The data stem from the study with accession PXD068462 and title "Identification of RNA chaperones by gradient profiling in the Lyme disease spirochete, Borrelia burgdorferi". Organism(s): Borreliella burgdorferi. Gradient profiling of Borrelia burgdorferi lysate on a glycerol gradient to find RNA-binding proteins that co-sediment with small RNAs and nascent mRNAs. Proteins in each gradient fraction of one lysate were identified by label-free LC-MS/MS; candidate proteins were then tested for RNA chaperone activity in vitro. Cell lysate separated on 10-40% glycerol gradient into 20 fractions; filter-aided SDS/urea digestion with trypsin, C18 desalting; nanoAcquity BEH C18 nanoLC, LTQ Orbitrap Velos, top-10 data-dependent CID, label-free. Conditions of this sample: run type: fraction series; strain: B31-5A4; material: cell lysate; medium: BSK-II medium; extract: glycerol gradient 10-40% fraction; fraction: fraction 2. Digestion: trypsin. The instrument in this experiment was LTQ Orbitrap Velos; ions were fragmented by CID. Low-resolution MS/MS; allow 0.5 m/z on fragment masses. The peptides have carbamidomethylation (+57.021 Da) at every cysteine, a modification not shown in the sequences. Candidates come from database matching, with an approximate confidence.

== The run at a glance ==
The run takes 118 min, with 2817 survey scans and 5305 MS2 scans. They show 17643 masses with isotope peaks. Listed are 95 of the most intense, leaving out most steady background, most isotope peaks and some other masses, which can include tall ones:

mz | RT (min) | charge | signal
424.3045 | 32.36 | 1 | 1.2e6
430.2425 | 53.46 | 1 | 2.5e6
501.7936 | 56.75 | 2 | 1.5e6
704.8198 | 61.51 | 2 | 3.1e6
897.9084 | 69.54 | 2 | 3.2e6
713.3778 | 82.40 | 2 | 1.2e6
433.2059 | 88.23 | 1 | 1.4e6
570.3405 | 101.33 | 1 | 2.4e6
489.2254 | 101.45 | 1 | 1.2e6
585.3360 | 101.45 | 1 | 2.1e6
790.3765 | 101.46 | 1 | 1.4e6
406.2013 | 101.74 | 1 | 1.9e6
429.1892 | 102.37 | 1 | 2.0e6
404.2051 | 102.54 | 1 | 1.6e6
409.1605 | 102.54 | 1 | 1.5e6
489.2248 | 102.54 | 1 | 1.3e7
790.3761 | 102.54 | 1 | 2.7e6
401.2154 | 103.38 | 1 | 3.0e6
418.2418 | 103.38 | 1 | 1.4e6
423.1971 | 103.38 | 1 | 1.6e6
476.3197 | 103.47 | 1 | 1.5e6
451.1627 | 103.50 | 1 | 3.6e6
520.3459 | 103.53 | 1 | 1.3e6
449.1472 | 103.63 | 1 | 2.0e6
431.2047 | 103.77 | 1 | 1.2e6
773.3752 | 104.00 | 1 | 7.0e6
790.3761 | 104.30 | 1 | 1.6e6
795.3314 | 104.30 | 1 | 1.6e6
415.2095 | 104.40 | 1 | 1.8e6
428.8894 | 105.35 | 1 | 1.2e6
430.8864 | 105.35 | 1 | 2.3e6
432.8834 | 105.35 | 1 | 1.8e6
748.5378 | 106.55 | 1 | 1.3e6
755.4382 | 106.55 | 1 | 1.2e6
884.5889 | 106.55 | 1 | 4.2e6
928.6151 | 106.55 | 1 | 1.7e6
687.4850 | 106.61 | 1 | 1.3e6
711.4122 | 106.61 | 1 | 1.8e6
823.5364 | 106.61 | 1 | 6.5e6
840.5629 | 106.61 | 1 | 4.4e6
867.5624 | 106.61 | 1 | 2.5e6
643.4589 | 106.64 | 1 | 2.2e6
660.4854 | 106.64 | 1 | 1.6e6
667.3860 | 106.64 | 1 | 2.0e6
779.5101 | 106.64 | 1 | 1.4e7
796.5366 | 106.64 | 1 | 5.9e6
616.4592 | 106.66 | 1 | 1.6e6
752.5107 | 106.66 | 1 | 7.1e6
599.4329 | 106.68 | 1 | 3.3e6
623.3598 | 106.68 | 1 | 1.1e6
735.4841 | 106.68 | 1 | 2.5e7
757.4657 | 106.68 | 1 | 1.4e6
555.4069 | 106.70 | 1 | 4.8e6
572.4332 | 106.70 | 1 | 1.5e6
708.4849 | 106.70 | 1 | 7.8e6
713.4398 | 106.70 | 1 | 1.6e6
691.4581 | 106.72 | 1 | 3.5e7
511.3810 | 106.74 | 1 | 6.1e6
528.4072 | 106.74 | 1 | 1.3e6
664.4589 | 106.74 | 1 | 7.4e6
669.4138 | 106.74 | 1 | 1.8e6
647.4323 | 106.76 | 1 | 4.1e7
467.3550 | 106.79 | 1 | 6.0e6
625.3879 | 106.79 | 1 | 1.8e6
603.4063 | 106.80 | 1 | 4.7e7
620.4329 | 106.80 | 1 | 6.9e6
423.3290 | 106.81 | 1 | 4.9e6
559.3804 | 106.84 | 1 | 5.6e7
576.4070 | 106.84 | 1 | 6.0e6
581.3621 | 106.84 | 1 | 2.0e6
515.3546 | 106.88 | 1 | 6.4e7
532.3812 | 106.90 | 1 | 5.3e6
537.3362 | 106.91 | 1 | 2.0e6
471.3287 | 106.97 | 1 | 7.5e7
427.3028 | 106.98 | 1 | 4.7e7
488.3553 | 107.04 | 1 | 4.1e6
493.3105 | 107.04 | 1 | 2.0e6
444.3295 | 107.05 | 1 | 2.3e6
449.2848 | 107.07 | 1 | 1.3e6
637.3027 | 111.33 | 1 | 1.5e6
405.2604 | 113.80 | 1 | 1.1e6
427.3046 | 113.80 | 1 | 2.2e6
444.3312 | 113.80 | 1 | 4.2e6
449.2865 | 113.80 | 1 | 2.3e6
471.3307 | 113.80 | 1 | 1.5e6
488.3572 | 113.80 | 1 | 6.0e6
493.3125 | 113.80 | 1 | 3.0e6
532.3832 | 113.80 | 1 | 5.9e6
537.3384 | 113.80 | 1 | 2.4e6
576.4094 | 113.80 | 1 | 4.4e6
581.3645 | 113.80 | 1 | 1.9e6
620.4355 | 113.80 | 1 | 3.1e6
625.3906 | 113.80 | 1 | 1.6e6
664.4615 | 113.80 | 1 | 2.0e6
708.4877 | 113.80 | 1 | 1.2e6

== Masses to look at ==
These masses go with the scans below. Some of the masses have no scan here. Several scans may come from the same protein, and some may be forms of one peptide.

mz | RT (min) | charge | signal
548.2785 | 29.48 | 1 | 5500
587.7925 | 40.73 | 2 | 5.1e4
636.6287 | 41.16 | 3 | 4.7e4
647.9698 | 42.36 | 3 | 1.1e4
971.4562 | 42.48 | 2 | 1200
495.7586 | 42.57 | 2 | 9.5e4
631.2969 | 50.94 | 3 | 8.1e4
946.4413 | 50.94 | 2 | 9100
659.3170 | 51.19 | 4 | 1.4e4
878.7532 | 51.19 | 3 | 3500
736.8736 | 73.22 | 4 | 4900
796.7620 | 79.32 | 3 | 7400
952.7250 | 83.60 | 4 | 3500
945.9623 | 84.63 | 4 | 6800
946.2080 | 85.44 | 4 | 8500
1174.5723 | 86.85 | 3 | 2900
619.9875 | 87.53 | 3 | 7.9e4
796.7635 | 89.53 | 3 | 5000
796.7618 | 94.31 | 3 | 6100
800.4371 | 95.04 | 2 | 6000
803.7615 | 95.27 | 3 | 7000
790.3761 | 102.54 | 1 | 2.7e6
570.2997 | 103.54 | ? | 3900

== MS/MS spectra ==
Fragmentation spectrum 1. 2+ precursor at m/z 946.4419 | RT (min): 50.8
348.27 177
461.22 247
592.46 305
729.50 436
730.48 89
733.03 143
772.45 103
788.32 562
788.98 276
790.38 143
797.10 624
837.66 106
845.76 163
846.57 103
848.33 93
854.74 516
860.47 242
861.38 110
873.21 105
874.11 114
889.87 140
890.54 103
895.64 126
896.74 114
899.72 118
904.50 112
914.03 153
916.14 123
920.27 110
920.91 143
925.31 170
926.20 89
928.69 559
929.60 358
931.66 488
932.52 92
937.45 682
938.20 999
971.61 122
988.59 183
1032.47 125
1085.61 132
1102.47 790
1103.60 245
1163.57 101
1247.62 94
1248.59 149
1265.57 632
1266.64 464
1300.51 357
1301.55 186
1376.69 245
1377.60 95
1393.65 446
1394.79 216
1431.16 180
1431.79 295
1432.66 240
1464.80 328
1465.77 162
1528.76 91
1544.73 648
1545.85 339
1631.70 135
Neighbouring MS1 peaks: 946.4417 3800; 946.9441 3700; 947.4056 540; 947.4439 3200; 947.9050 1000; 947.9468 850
Peptide: IADQAQYNQMHMLSNK
Certainty: 99%
Interpreted peaks: 1102.47 = y9; 937.45 = precursor-H2O++; 1544.73 = b13; 1265.57 = y10; 797.10 = y13++; 854.74 = y14++; 1266.64 = y10 isotope; 1393.65 = y11; 729.50 = y6; 1300.51 = b11; 1545.85 = b13 isotope; 1464.80 = y12; 592.46 = y5; 1431.79 = b12; 461.22 = y4; 1103.60 = y9 isotope; 1376.69 = y11-NH3; 860.47 = y7; 1432.66 = b12 isotope; 1394.79 = y11 isotope; 1301.55 = b11 isotope; 988.59 = y8; 348.27 = y3; 1465.77 = y12 isotope; 1248.59 = y10-NH3; 790.38 = b7; 733.03 = y12++; 889.87 = y15++; 1631.70 = b14; 1085.61 = y9-NH3; 1032.47 = b9; 904.50 = b8; 861.38 = y7 isotope; 772.45 = b7-H2O; 1163.57 = b10; 1377.60 = y11-NH3 isotope; 1247.62 = y10-H2O; 730.48 = y6 isotope

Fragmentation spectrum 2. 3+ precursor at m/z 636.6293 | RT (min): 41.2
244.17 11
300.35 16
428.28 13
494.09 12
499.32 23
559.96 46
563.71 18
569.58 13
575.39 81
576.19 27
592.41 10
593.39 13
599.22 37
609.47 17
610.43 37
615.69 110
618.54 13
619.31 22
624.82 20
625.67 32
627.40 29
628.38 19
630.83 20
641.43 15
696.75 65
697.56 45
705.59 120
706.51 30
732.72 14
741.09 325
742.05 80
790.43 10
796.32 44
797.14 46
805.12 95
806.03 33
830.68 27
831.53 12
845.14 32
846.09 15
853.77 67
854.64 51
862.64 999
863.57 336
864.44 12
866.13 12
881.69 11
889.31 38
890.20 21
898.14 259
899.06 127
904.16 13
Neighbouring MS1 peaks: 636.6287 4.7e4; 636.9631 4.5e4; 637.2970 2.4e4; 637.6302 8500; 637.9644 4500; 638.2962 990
Relative to scan 1, this peptide measures about 16.00 Da heavier. Shifted by that mass, divided by the ion's charge: scan 1's y12++ to 741.09, y13++ to 805.12, y14++ to 862.64, y15++ to 898.14.
Peptide: IADQAQYNQM(ox)HMLSNK
Certainty: 80%
Next best: IADQAQYNQMHM(ox)LSNK 15%
Positional isomers that this scan does not fully resolve.
Interpreted peaks for the first candidate: 862.64 = y14++; 741.09 = y12++; 898.14 = y15++; 705.59 = y11++; 805.12 = y13++; 575.39 = y14+++ or y5-NH3; 559.96 = y9++; 627.40 = b6; 499.32 = b5; 630.83 = precursor-H2O+++

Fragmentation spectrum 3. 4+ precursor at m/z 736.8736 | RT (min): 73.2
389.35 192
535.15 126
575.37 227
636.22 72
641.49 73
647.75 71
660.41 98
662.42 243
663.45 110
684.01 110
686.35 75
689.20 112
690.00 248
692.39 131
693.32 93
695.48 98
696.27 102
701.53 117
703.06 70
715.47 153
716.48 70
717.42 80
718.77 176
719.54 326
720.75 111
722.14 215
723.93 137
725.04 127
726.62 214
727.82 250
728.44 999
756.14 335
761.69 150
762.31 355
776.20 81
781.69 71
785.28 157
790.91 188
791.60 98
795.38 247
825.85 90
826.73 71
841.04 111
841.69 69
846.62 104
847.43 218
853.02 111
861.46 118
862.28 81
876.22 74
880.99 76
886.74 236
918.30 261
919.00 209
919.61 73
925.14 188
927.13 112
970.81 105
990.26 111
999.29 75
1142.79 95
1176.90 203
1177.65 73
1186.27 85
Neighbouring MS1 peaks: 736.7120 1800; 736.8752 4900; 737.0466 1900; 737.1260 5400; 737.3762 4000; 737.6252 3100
Peptide: TAEELGMQPAKINTPASLSGSQASWTLR
Certainty: 90%
Interpreted peaks: 662.42 = y5; 575.37 = y4; 389.35 = y3; 925.14 = y26+++; 715.47 = y6-H2O; 692.39 = b13++; 861.46 = y7; 927.13 = b18++; 990.26 = b20-H2O++; 663.45 = y5 isotope; 970.81 = b19++; 791.60 = b15++; 862.28 = y7 isotope; 999.29 = b20++; 781.69 = y15++

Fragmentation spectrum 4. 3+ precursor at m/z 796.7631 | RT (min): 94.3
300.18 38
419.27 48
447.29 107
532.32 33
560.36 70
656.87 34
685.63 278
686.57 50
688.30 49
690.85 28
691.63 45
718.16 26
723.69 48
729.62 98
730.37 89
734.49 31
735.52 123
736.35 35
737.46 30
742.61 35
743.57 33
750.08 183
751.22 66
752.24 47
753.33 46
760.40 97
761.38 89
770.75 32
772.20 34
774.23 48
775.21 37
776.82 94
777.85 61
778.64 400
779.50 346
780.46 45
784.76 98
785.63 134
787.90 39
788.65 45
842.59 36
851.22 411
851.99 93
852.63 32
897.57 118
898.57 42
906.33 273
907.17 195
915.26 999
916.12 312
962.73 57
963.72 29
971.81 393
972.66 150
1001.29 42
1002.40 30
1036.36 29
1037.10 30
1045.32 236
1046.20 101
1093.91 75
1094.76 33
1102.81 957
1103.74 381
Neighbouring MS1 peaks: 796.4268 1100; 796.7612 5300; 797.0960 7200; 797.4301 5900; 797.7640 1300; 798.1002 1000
Peptide: AIN(deam)FIQTTEGNLNEVEKVLVR
Certainty: 98%
Interpreted peaks: 915.26 = y16++; 1102.81 = y19++; 851.22 = y15++; 971.81 = y17++ or y8; 685.63 = y12++; 906.33 = y16-H2O++ or y16-NH3++; 1045.32 = y18++; 750.08 = y13++; 735.52 = y19+++; 447.29 = b4; 560.36 = b5; 688.30 = b6; 300.18 = b3; 842.59 = y7; 656.87 = y11++

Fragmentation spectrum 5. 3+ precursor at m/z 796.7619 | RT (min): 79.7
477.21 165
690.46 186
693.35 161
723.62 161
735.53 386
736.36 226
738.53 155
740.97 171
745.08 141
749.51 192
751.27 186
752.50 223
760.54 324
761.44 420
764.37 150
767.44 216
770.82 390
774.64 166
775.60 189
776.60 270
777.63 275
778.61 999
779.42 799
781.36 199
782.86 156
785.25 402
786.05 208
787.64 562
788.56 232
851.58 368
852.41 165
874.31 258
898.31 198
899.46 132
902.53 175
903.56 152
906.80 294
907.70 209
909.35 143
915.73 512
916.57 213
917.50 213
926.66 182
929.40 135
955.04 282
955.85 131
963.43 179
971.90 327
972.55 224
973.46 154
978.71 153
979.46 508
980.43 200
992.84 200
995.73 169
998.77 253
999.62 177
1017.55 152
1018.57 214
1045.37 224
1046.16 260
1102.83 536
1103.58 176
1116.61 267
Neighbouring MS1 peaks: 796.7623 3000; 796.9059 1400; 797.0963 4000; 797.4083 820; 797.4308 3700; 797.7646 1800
Peptide: AINFIQTTEGNLN(deam)EVEKVLVR
Certainty: 15%
Next best: AINFIQTTEGN(deam)LNEVEKVLVR 10%
Positional isomers that this scan does not fully resolve.
Interpreted peaks for the first candidate: 1102.83 = y19++; 915.73 = y16++; 735.53 = y19+++; 851.58 = y15++; 971.90 = y17++; 1018.57 = b9

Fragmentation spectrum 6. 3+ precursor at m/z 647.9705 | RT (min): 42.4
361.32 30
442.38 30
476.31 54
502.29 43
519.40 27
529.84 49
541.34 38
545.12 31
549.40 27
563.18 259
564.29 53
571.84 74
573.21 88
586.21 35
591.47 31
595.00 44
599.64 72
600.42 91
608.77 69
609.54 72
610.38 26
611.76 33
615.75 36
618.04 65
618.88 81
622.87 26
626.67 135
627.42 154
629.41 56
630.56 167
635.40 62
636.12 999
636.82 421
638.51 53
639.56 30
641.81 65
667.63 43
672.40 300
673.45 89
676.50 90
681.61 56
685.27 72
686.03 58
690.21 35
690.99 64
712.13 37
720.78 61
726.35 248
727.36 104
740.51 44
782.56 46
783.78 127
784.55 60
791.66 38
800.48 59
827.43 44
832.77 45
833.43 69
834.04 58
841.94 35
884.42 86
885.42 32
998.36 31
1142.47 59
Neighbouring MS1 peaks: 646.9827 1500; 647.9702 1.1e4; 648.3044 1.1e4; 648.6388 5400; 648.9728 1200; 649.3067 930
Peptide: MKELAVQSGNGTYSDADR
Certainty: 99%
Interpreted peaks: 636.12 = y12++; 672.40 = b6; 563.18 = y5; 726.35 = y6; 727.36 = y6 isotope; 676.50 = y13-H2O++; 673.45 = b6 isotope; 573.21 = b5; 884.42 = y8; 571.84 = y11++; 1142.47 = y11; 800.48 = b7; 476.31 = y4; 564.29 = y5 isotope; 529.84 = b10++; 502.29 = b4; 841.94 = y16++; 885.42 = y8 isotope; 998.36 = y9

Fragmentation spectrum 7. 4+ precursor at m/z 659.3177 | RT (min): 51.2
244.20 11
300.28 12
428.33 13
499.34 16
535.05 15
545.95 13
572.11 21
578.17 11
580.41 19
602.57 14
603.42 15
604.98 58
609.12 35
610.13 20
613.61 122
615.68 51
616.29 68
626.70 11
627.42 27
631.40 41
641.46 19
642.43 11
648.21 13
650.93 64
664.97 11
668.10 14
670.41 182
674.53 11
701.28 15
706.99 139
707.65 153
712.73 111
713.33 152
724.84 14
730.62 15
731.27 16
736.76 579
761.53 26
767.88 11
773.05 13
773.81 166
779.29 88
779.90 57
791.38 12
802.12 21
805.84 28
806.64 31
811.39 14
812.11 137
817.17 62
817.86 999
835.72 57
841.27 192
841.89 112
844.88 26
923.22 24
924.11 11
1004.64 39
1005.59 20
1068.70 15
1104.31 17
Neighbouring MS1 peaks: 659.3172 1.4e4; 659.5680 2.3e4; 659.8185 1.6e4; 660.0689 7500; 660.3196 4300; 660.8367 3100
Peptide: IADQAQYNQMHMLSNKSASQNVR
Certainty: 99%
Interpreted peaks: 817.86 = y21+++; 736.76 = y13++ or y19+++; 841.27 = y22+++; 670.41 = y17+++; 712.73 = y18+++; 779.29 = y20+++; 650.93 = b11++; 1004.64 = y17++; 627.42 = b6; 761.53 = y7; 923.22 = y16++; 802.12 = y14++

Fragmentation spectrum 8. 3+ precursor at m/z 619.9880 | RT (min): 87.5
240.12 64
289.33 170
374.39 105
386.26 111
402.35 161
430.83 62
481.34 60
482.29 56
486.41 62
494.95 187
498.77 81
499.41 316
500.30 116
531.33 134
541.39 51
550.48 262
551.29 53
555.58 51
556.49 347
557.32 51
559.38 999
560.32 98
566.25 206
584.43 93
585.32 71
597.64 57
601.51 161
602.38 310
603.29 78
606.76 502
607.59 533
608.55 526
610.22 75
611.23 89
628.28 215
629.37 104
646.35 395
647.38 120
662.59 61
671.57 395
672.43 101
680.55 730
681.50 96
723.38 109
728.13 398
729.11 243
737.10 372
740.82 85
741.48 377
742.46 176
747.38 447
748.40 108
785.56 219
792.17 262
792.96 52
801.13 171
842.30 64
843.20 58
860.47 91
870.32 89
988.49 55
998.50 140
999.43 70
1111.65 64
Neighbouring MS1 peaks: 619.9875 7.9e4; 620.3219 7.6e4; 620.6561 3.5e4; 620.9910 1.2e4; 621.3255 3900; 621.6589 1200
Peptide: GSIQIEIEQLTDEINR
Certainty: 99%
Interpreted peaks: 559.38 = y9++; 680.55 = y11++; 606.76 = b11++; 747.38 = y6; 646.35 = y5; 741.48 = b7; 737.10 = y12++; 556.49 = b10++; 499.41 = b5; 550.48 = y9-H2O++; 792.17 = y13-H2O++; 785.56 = b14++; 628.28 = b6; 494.95 = y8++; 742.46 = b7 isotope; 801.13 = y13++; 289.33 = y2; 402.35 = y3; 998.50 = b9; 531.33 = y4; 647.38 = y5 isotope; 500.30 = b5 isotope; 386.26 = b4; 723.38 = b7-H2O; 748.40 = y6 isotope; 374.39 = y6++; 629.37 = b6 isotope; 860.47 = y7; 870.32 = b8; 610.22 = b6-H2O; 999.43 = b9 isotope; 1111.65 = b10; 240.12 = b3-H2O; 430.83 = y7++; 481.34 = b5-H2O; 988.49 = y8

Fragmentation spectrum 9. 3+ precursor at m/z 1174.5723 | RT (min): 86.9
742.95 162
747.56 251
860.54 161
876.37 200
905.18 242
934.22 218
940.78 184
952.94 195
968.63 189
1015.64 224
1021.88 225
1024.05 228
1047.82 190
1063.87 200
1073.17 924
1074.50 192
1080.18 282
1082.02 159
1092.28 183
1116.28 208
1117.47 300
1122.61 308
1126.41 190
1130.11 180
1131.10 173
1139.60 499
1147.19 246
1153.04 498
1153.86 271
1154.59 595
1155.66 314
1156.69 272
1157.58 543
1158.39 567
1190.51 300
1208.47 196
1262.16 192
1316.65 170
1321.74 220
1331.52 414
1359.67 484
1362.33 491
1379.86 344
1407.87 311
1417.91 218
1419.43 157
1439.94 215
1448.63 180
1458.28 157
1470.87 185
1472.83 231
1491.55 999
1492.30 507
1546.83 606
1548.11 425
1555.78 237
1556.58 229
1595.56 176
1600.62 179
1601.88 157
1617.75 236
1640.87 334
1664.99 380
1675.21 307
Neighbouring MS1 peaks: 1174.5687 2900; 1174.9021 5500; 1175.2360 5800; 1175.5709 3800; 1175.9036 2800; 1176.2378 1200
Against scan 8, the neutral mass is about 1663.75 Da heavier. The peaks in common include scan 8's y6 and y7. Moved by the same mass, divided by the ion's charge: scan 8's b14++ to 1617.75 (b30++ here).
Peptide: ELAVQSGNGTYSDADRGSIQIEIEQLTDEINR
Certainty: 90%
Interpreted peaks: 1491.55 = y27++; 1073.17 = b21-H2O++; 1158.39 = y20++; 1362.33 = y24++; 1359.67 = y11; 1331.52 = b25++; 1117.47 = y9; 747.56 = y6; 905.18 = b18++; 1617.75 = b30++; 1472.83 = y12; 1600.62 = y13; 860.54 = y7; 1082.02 = b21++; 1419.43 = y25++

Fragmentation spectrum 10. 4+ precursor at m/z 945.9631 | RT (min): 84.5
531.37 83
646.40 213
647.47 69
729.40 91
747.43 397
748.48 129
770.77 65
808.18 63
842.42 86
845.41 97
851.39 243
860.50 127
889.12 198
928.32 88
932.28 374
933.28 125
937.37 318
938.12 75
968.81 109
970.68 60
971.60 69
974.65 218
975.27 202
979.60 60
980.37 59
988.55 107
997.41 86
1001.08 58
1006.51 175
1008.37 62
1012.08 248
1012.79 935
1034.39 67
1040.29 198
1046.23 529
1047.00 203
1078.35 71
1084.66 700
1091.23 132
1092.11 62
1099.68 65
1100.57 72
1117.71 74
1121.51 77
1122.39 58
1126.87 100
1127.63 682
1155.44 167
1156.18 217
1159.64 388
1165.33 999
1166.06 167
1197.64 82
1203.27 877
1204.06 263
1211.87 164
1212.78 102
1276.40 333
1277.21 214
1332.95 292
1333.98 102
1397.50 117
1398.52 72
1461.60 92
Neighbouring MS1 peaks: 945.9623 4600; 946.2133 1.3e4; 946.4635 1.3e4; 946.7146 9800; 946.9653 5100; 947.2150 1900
Relative to scan 9, the neutral mass is about 259.13 Da heavier. Recurring here: scan 9's y6, y7 and y9. Shifted by that mass, divided by the ion's charge: that scan's b18++ to 1034.39 (b20++ here), b21++ to 1211.87 (b23++ here).
Peptide: MKELAVQSGNGTYSDADRGSIQIEIEQLTDEINR
Certainty: 90%
Interpreted peaks: 1165.33 = b32+++; 1203.27 = b33+++ or b23-NH3++; 1084.66 = b30+++; 1127.63 = b31+++; 1046.23 = b29+++; 747.43 = y6; 1276.40 = b24++; 1332.95 = b25++; 851.39 = b24+++; 974.65 = b27+++; 646.40 = y5; 889.12 = b25+++; 1155.44 = b22++; 1211.87 = b23++; 1091.23 = b21++; 748.48 = y6 isotope; 860.50 = y7; 1397.50 = b26++; 988.55 = y8; 1461.60 = b27++; 729.40 = y6-H2O; 842.42 = y7-H2O; 531.37 = y4; 1117.71 = y9; 971.60 = y8-NH3; 647.47 = y5 isotope; 1034.39 = b20++; 1099.68 = y9-H2O; 808.18 = b23+++

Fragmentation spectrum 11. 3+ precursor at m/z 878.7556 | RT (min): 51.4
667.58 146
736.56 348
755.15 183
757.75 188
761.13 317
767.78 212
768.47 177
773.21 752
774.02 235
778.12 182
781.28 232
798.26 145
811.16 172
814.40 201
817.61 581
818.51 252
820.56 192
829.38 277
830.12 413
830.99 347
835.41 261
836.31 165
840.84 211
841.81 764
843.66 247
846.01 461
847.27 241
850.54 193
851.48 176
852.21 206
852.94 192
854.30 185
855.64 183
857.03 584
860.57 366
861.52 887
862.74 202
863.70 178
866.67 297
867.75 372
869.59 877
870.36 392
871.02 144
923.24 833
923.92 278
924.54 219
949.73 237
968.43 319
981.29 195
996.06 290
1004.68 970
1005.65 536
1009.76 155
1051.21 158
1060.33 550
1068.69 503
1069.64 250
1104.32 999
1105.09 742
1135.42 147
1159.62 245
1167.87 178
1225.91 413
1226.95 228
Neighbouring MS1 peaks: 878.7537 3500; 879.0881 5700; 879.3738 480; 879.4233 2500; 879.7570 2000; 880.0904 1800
Same neutral mass as scan 7, in a different charge state and at about the same time. The peaks in common include scan 7's y16++, y17++ and y21+++.
Peptide: IADQAQYNQMHMLSNKSASQNVR
Certainty: 99%
Interpreted peaks: 1104.32 = y19++; 1004.68 = y17++; 923.24 = y16++; 817.61 = y21+++; 1060.33 = b19++; 1068.69 = y18++; 1225.91 = y21++; 736.56 = y13++ or y19+++; 981.29 = b17++

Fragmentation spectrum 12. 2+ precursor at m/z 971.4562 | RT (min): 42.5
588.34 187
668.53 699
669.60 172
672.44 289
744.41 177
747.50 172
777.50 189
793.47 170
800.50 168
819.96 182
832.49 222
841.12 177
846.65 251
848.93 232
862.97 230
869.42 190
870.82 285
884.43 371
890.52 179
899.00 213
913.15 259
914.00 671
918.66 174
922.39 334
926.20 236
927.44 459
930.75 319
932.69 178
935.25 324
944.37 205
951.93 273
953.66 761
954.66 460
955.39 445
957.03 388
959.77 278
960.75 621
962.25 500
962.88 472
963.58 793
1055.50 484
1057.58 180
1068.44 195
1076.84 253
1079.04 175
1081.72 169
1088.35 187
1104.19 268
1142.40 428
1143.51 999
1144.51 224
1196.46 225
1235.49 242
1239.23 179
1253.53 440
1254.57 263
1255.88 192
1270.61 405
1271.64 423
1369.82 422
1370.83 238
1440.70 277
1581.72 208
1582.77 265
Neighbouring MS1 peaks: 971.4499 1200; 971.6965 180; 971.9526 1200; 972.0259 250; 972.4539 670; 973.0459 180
Same neutral mass as scan 6, at another charge and at about the same time. Shared peaks include scan 6's b6, b7, y8 and y11.
Peptide: MKELAVQSGNGTYSDADR
Certainty: 99%
Interpreted peaks: 962.25 = precursor-H2O++; 1055.50 = y10; 1142.40 = y11; 1369.82 = y13; 1270.61 = y12; 884.43 = y8; 672.44 = b6; 1440.70 = y14; 1370.83 = y13 isotope; 1581.72 = b15; 869.42 = b8-H2O; 777.50 = y15++; 800.50 = b7

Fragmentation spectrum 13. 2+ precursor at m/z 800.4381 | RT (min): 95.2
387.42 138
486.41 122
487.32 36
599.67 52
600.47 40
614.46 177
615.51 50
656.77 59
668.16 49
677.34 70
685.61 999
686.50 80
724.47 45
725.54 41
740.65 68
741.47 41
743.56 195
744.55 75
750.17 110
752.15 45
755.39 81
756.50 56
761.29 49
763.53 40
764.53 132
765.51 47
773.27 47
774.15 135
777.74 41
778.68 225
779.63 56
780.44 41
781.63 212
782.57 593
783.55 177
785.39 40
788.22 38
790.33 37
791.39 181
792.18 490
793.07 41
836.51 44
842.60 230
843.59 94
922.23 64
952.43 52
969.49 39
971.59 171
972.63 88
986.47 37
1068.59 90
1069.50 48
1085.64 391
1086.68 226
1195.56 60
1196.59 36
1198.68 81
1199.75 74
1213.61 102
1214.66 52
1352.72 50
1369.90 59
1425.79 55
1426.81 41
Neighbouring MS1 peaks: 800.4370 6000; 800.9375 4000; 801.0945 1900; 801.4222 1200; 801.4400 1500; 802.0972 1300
Relative to scan 4, this peptide measures about 788.41 Da lighter. Recurring here: that scan's y7, y12++ and y13++.
Peptide: TEGNLNEVEKVLVR
Certainty: 99%
Interpreted peaks: 685.61 = y12++; 1085.64 = y9; 842.60 = y7; 1086.68 = y9 isotope; 743.56 = y6; 791.39 = precursor-H2O++; 614.46 = y5; 971.59 = y8; 387.42 = y3; 486.41 = y4; 750.17 = y13++; 1213.61 = b11; 843.59 = y7 isotope; 1068.59 = y9-NH3; 972.63 = y8 isotope; 1198.68 = y10; 744.55 = y6 isotope; 1199.75 = y10 isotope; 1195.56 = b11-H2O; 1369.90 = y12; 1425.79 = b13; 1214.66 = b11 isotope; 615.51 = y5 isotope; 1352.72 = y12-NH3; 1069.50 = y9-NH3 isotope; 1426.81 = b13 isotope; 969.49 = b9-NH3; 986.47 = b9

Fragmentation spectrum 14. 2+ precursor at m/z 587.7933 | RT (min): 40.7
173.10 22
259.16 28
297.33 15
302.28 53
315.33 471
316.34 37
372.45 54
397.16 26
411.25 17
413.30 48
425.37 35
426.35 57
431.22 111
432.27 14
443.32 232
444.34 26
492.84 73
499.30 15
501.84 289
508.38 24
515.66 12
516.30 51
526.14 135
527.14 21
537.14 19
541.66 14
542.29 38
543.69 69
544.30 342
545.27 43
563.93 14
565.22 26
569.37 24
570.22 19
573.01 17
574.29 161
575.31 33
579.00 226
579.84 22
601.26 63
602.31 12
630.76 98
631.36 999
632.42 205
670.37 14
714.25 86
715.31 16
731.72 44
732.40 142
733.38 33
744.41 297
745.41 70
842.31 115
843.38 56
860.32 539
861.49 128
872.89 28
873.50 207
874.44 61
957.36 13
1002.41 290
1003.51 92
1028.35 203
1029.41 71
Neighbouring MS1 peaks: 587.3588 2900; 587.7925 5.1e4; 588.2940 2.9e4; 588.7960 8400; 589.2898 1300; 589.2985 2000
Peptide: TAEELGMQPAK
Certainty: 99%
Interpreted peaks: 631.36 = y6; 860.32 = b8; 315.33 = y3; 544.30 = b5; 744.41 = y7; 1002.41 = y9; 501.84 = y9++; 443.32 = y4; 579.00 = precursor-H2O++; 873.50 = y8; 632.42 = y6 isotope; 574.29 = y5; 732.40 = b7; 861.49 = b8 isotope; 842.31 = b8-H2O; 431.22 = b4; 1003.51 = y9 isotope; 714.25 = b7-H2O; 745.41 = y7 isotope; 601.26 = b6; 874.44 = y8 isotope; 426.35 = y4-NH3; 302.28 = b3; 516.30 = a5; 413.30 = b4-H2O; 545.27 = b5 isotope; 425.37 = y4-H2O; 575.31 = y5 isotope; 733.38 = b7 isotope; 444.34 = y4 isotope; 173.10 = b2; 715.31 = b7-H2O isotope; 432.27 = b4 isotope; 602.31 = b6 isotope

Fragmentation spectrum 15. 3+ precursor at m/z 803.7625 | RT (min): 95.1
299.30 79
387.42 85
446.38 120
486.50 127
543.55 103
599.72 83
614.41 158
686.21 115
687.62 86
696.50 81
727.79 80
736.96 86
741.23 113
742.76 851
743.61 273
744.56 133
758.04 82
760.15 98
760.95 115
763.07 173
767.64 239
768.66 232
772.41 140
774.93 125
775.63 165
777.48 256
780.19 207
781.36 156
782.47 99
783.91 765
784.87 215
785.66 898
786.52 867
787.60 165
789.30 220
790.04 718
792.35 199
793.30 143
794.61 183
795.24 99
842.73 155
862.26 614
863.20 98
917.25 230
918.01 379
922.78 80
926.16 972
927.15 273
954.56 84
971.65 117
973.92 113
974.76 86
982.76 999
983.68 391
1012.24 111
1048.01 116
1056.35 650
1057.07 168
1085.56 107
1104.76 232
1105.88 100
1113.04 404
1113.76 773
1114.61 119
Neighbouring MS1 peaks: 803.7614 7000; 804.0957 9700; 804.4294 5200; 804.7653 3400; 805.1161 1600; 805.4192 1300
Compared with scan 4, the neutral mass is about 21.00 Da heavier. Shared peaks include scan 4's y7. Shifted by that mass, divided by the ion's charge: scan 4's y13++ to 760.95, y16++ to 926.16, y19++ to 1113.04, y19+++ to 742.76.
Peptide: AINFIQTTEGNLNEVEKVLVR + a sodium ion in place of a proton (+21.982 Da) (site open)
Certainty: 90%
Interpreted peaks: 982.76 = y17++; 926.16 = y16++; 742.76 = y19+++; 1056.35 = y18++; 862.26 = y15++; 1113.04 = y19++; 614.41 = y5; 842.73 = y7; 486.50 = y4 or y8++; 446.38 = b4; 971.65 = y8; 760.95 = y13++; 1012.24 = b18++; 1085.56 = y9; 543.55 = y9++; 387.42 = y3; 299.30 = b3

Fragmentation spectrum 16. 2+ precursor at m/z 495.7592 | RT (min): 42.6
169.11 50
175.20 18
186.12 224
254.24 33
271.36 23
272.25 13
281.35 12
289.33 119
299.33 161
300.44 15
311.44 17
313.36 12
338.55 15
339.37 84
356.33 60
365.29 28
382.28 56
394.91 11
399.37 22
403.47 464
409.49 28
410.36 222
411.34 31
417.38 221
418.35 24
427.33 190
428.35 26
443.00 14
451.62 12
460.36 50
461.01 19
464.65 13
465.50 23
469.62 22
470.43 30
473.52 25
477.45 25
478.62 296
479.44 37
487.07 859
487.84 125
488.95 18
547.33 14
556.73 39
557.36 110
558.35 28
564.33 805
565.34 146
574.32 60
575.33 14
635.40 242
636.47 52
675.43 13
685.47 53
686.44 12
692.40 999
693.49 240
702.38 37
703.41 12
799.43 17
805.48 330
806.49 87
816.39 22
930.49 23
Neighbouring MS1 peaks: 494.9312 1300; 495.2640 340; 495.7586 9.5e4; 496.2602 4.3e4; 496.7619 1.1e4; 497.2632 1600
Peptide: ANLGAFQNR
Certainty: 99%
Interpreted peaks: 692.40 = y6; 487.07 = precursor-H2O++; 564.33 = y4; 403.47 = y7++; 805.48 = y7; 635.40 = y5; 693.49 = y6 isotope; 186.12 = b2; 410.36 = b5-NH3; 417.38 = y3; 427.33 = b5; 299.33 = b3; 565.34 = y4 isotope; 289.33 = y2; 557.36 = b6-NH3; 806.49 = y7 isotope; 574.32 = b6; 356.33 = b4; 685.47 = b7-NH3; 636.47 = y5 isotope; 460.36 = y8++; 169.11 = b2-NH3; 702.38 = b7; 411.34 = b5-NH3 isotope; 558.35 = b6-NH3 isotope; 428.35 = b5 isotope; 418.35 = y3 isotope; 816.39 = b8; 175.20 = y1; 575.33 = b6 isotope; 686.44 = b7-NH3 isotope; 703.41 = b7 isotope

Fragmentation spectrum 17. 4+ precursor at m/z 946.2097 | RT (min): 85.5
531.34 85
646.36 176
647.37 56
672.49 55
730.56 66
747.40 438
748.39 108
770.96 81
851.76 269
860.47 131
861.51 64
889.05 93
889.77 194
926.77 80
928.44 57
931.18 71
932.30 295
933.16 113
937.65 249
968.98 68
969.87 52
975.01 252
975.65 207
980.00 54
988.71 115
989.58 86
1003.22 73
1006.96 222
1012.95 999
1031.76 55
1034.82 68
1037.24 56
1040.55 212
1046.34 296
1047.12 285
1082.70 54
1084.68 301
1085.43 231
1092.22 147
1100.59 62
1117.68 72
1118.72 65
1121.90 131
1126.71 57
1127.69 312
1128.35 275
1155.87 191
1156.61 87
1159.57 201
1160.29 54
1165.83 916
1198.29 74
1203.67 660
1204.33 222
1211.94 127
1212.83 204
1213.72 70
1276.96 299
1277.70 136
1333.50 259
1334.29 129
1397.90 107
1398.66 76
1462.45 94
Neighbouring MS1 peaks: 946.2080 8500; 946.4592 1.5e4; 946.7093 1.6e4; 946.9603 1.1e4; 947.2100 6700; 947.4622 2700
Relative to scan 10, this peptide measures about 0.99 Da heavier. Shared peaks include scan 10's b29+++, b30+++, b31+++, y4, y5, y6, y7 and y9.
Peptide: MKELAVQSGN(deam)GTYSDADRGSIQIEIEQLTDEINR
Certainty: 70%
Next best: MKELAVQ(deam)SGNGTYSDADRGSIQIEIEQLTDEINR 15%
Positional isomers that this scan does not fully resolve.
Interpreted peaks for the first candidate: 1012.95 = b28+++; 747.40 = y6; 1127.69 = b31+++; 1084.68 = b30+++; 1276.96 = b24++; 1046.34 = b29+++; 932.30 = b26+++; 1333.50 = b25++ or y23++; 975.01 = b27+++; 1155.87 = b22++; 646.36 = y5; 860.47 = y7; 748.39 = y6 isotope; 1397.90 = b26++; 531.34 = y4; 770.96 = b22+++; 1117.68 = y9; 1034.82 = b20++; 1118.72 = y9 isotope; 861.51 = y7 isotope; 647.37 = y5 isotope; 672.49 = b6; 1082.70 = b21-H2O++

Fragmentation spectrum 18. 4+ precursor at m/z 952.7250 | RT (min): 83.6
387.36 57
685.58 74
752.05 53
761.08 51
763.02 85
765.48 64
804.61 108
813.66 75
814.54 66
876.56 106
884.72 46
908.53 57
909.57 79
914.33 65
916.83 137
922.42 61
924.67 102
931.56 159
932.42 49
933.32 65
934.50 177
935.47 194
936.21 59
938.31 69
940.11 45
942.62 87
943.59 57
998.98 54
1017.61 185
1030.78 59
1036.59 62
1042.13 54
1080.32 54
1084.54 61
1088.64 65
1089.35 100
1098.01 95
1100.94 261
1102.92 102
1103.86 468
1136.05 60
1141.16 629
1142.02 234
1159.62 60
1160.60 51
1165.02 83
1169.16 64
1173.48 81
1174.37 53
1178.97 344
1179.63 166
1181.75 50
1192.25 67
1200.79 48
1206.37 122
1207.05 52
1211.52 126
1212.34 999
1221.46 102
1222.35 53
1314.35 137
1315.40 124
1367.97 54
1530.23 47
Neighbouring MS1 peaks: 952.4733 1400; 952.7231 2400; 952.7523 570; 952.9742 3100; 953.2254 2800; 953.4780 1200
Peptide: no confident match

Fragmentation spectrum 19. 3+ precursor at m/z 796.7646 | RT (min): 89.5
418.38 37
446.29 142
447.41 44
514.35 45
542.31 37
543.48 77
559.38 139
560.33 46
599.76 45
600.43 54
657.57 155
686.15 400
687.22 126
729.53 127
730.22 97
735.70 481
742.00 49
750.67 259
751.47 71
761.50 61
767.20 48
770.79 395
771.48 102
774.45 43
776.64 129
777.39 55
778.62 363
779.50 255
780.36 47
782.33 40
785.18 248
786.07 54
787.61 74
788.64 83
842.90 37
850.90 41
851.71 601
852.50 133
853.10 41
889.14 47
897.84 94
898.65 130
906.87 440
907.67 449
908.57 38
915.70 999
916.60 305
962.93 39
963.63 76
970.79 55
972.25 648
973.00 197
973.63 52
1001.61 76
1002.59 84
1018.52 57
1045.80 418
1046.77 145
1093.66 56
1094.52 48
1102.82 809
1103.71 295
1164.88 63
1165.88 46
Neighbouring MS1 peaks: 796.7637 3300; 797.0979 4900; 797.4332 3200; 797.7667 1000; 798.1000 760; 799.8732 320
The same precursor as scan 4, but 5 min earlier. A modification may sit on another residue here, which would move the fragments between the two sites. The peaks in common include that scan's y15++, y16++, y18++, y19++ and y19+++.
Peptide: AINFIQTTEGN(deam)LNEVEKVLVR
Certainty: 65%
Next best: AINFIQTTEGNLN(deam)EVEKVLVR 30%
Positional isomers that this scan does not fully resolve.
Interpreted peaks for the first candidate: 915.70 = y16++; 1102.82 = y19++; 972.25 = y17++; 851.71 = y15++; 735.70 = y19+++; 1045.80 = y18++; 686.15 = y12++; 750.67 = y13++; 657.57 = y11++; 446.29 = b4; 559.38 = b5; 771.48 = b7-NH3; 788.64 = b7; 1018.52 = b9; 560.33 = b5 isotope; 447.41 = b4 isotope; 542.31 = b5-NH3

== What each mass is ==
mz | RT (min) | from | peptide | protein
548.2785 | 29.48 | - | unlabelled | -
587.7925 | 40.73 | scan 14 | TAEELGMQPAK | fla
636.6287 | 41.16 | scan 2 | IADQAQYNQM(ox)HMLSNK (site uncertain) | fla
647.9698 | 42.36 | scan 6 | MKELAVQSGNGTYSDADR | fla
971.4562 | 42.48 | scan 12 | MKELAVQSGNGTYSDADR | fla
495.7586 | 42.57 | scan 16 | ANLGAFQNR | fla
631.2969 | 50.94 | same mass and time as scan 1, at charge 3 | IADQAQYNQMHMLSNK | fla
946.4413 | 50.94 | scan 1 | IADQAQYNQMHMLSNK | fla
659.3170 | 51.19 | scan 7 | IADQAQYNQMHMLSNKSASQNVR | fla
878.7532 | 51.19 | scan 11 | IADQAQYNQMHMLSNKSASQNVR | fla
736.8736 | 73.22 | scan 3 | TAEELGMQPAKINTPASLSGSQASWTLR | fla
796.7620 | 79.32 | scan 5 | AINFIQTTEGNLN(deam)EVEKVLVR (only a guess) | fla, if the peptide is right
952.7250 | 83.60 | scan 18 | unlabelled | -
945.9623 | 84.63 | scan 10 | MKELAVQSGNGTYSDADRGSIQIEIEQLTDEINR | fla
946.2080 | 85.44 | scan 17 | MKELAVQSGN(deam)GTYSDADRGSIQIEIEQLTDEINR (uncertain) | fla, if the peptide is right
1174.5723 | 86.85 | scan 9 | ELAVQSGNGTYSDADRGSIQIEIEQLTDEINR | fla
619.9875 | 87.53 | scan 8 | GSIQIEIEQLTDEINR | fla
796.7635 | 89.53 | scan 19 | AINFIQTTEGN(deam)LNEVEKVLVR (site uncertain) | fla
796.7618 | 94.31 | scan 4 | AIN(deam)FIQTTEGNLNEVEKVLVR | fla
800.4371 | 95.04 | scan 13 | TEGNLNEVEKVLVR | fla
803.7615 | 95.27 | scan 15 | AINFIQTTEGNLNEVEKVLVR + a sodium ion in place of a proton (+21.982 Da) (site open) | fla
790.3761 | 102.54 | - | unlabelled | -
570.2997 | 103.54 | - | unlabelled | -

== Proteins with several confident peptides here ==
- Scans 1, 2, 3, 4, 6, 7, 8, 9, 10, 11, 12, 13, 14, 15, 16 and 19: 11 peptides of Flagellar filament 41 kDa core protein (fla, P11089). These scans cover residues 69-174 and 265-273 of its 336 residues. Scans 5 and 17 may belong here too.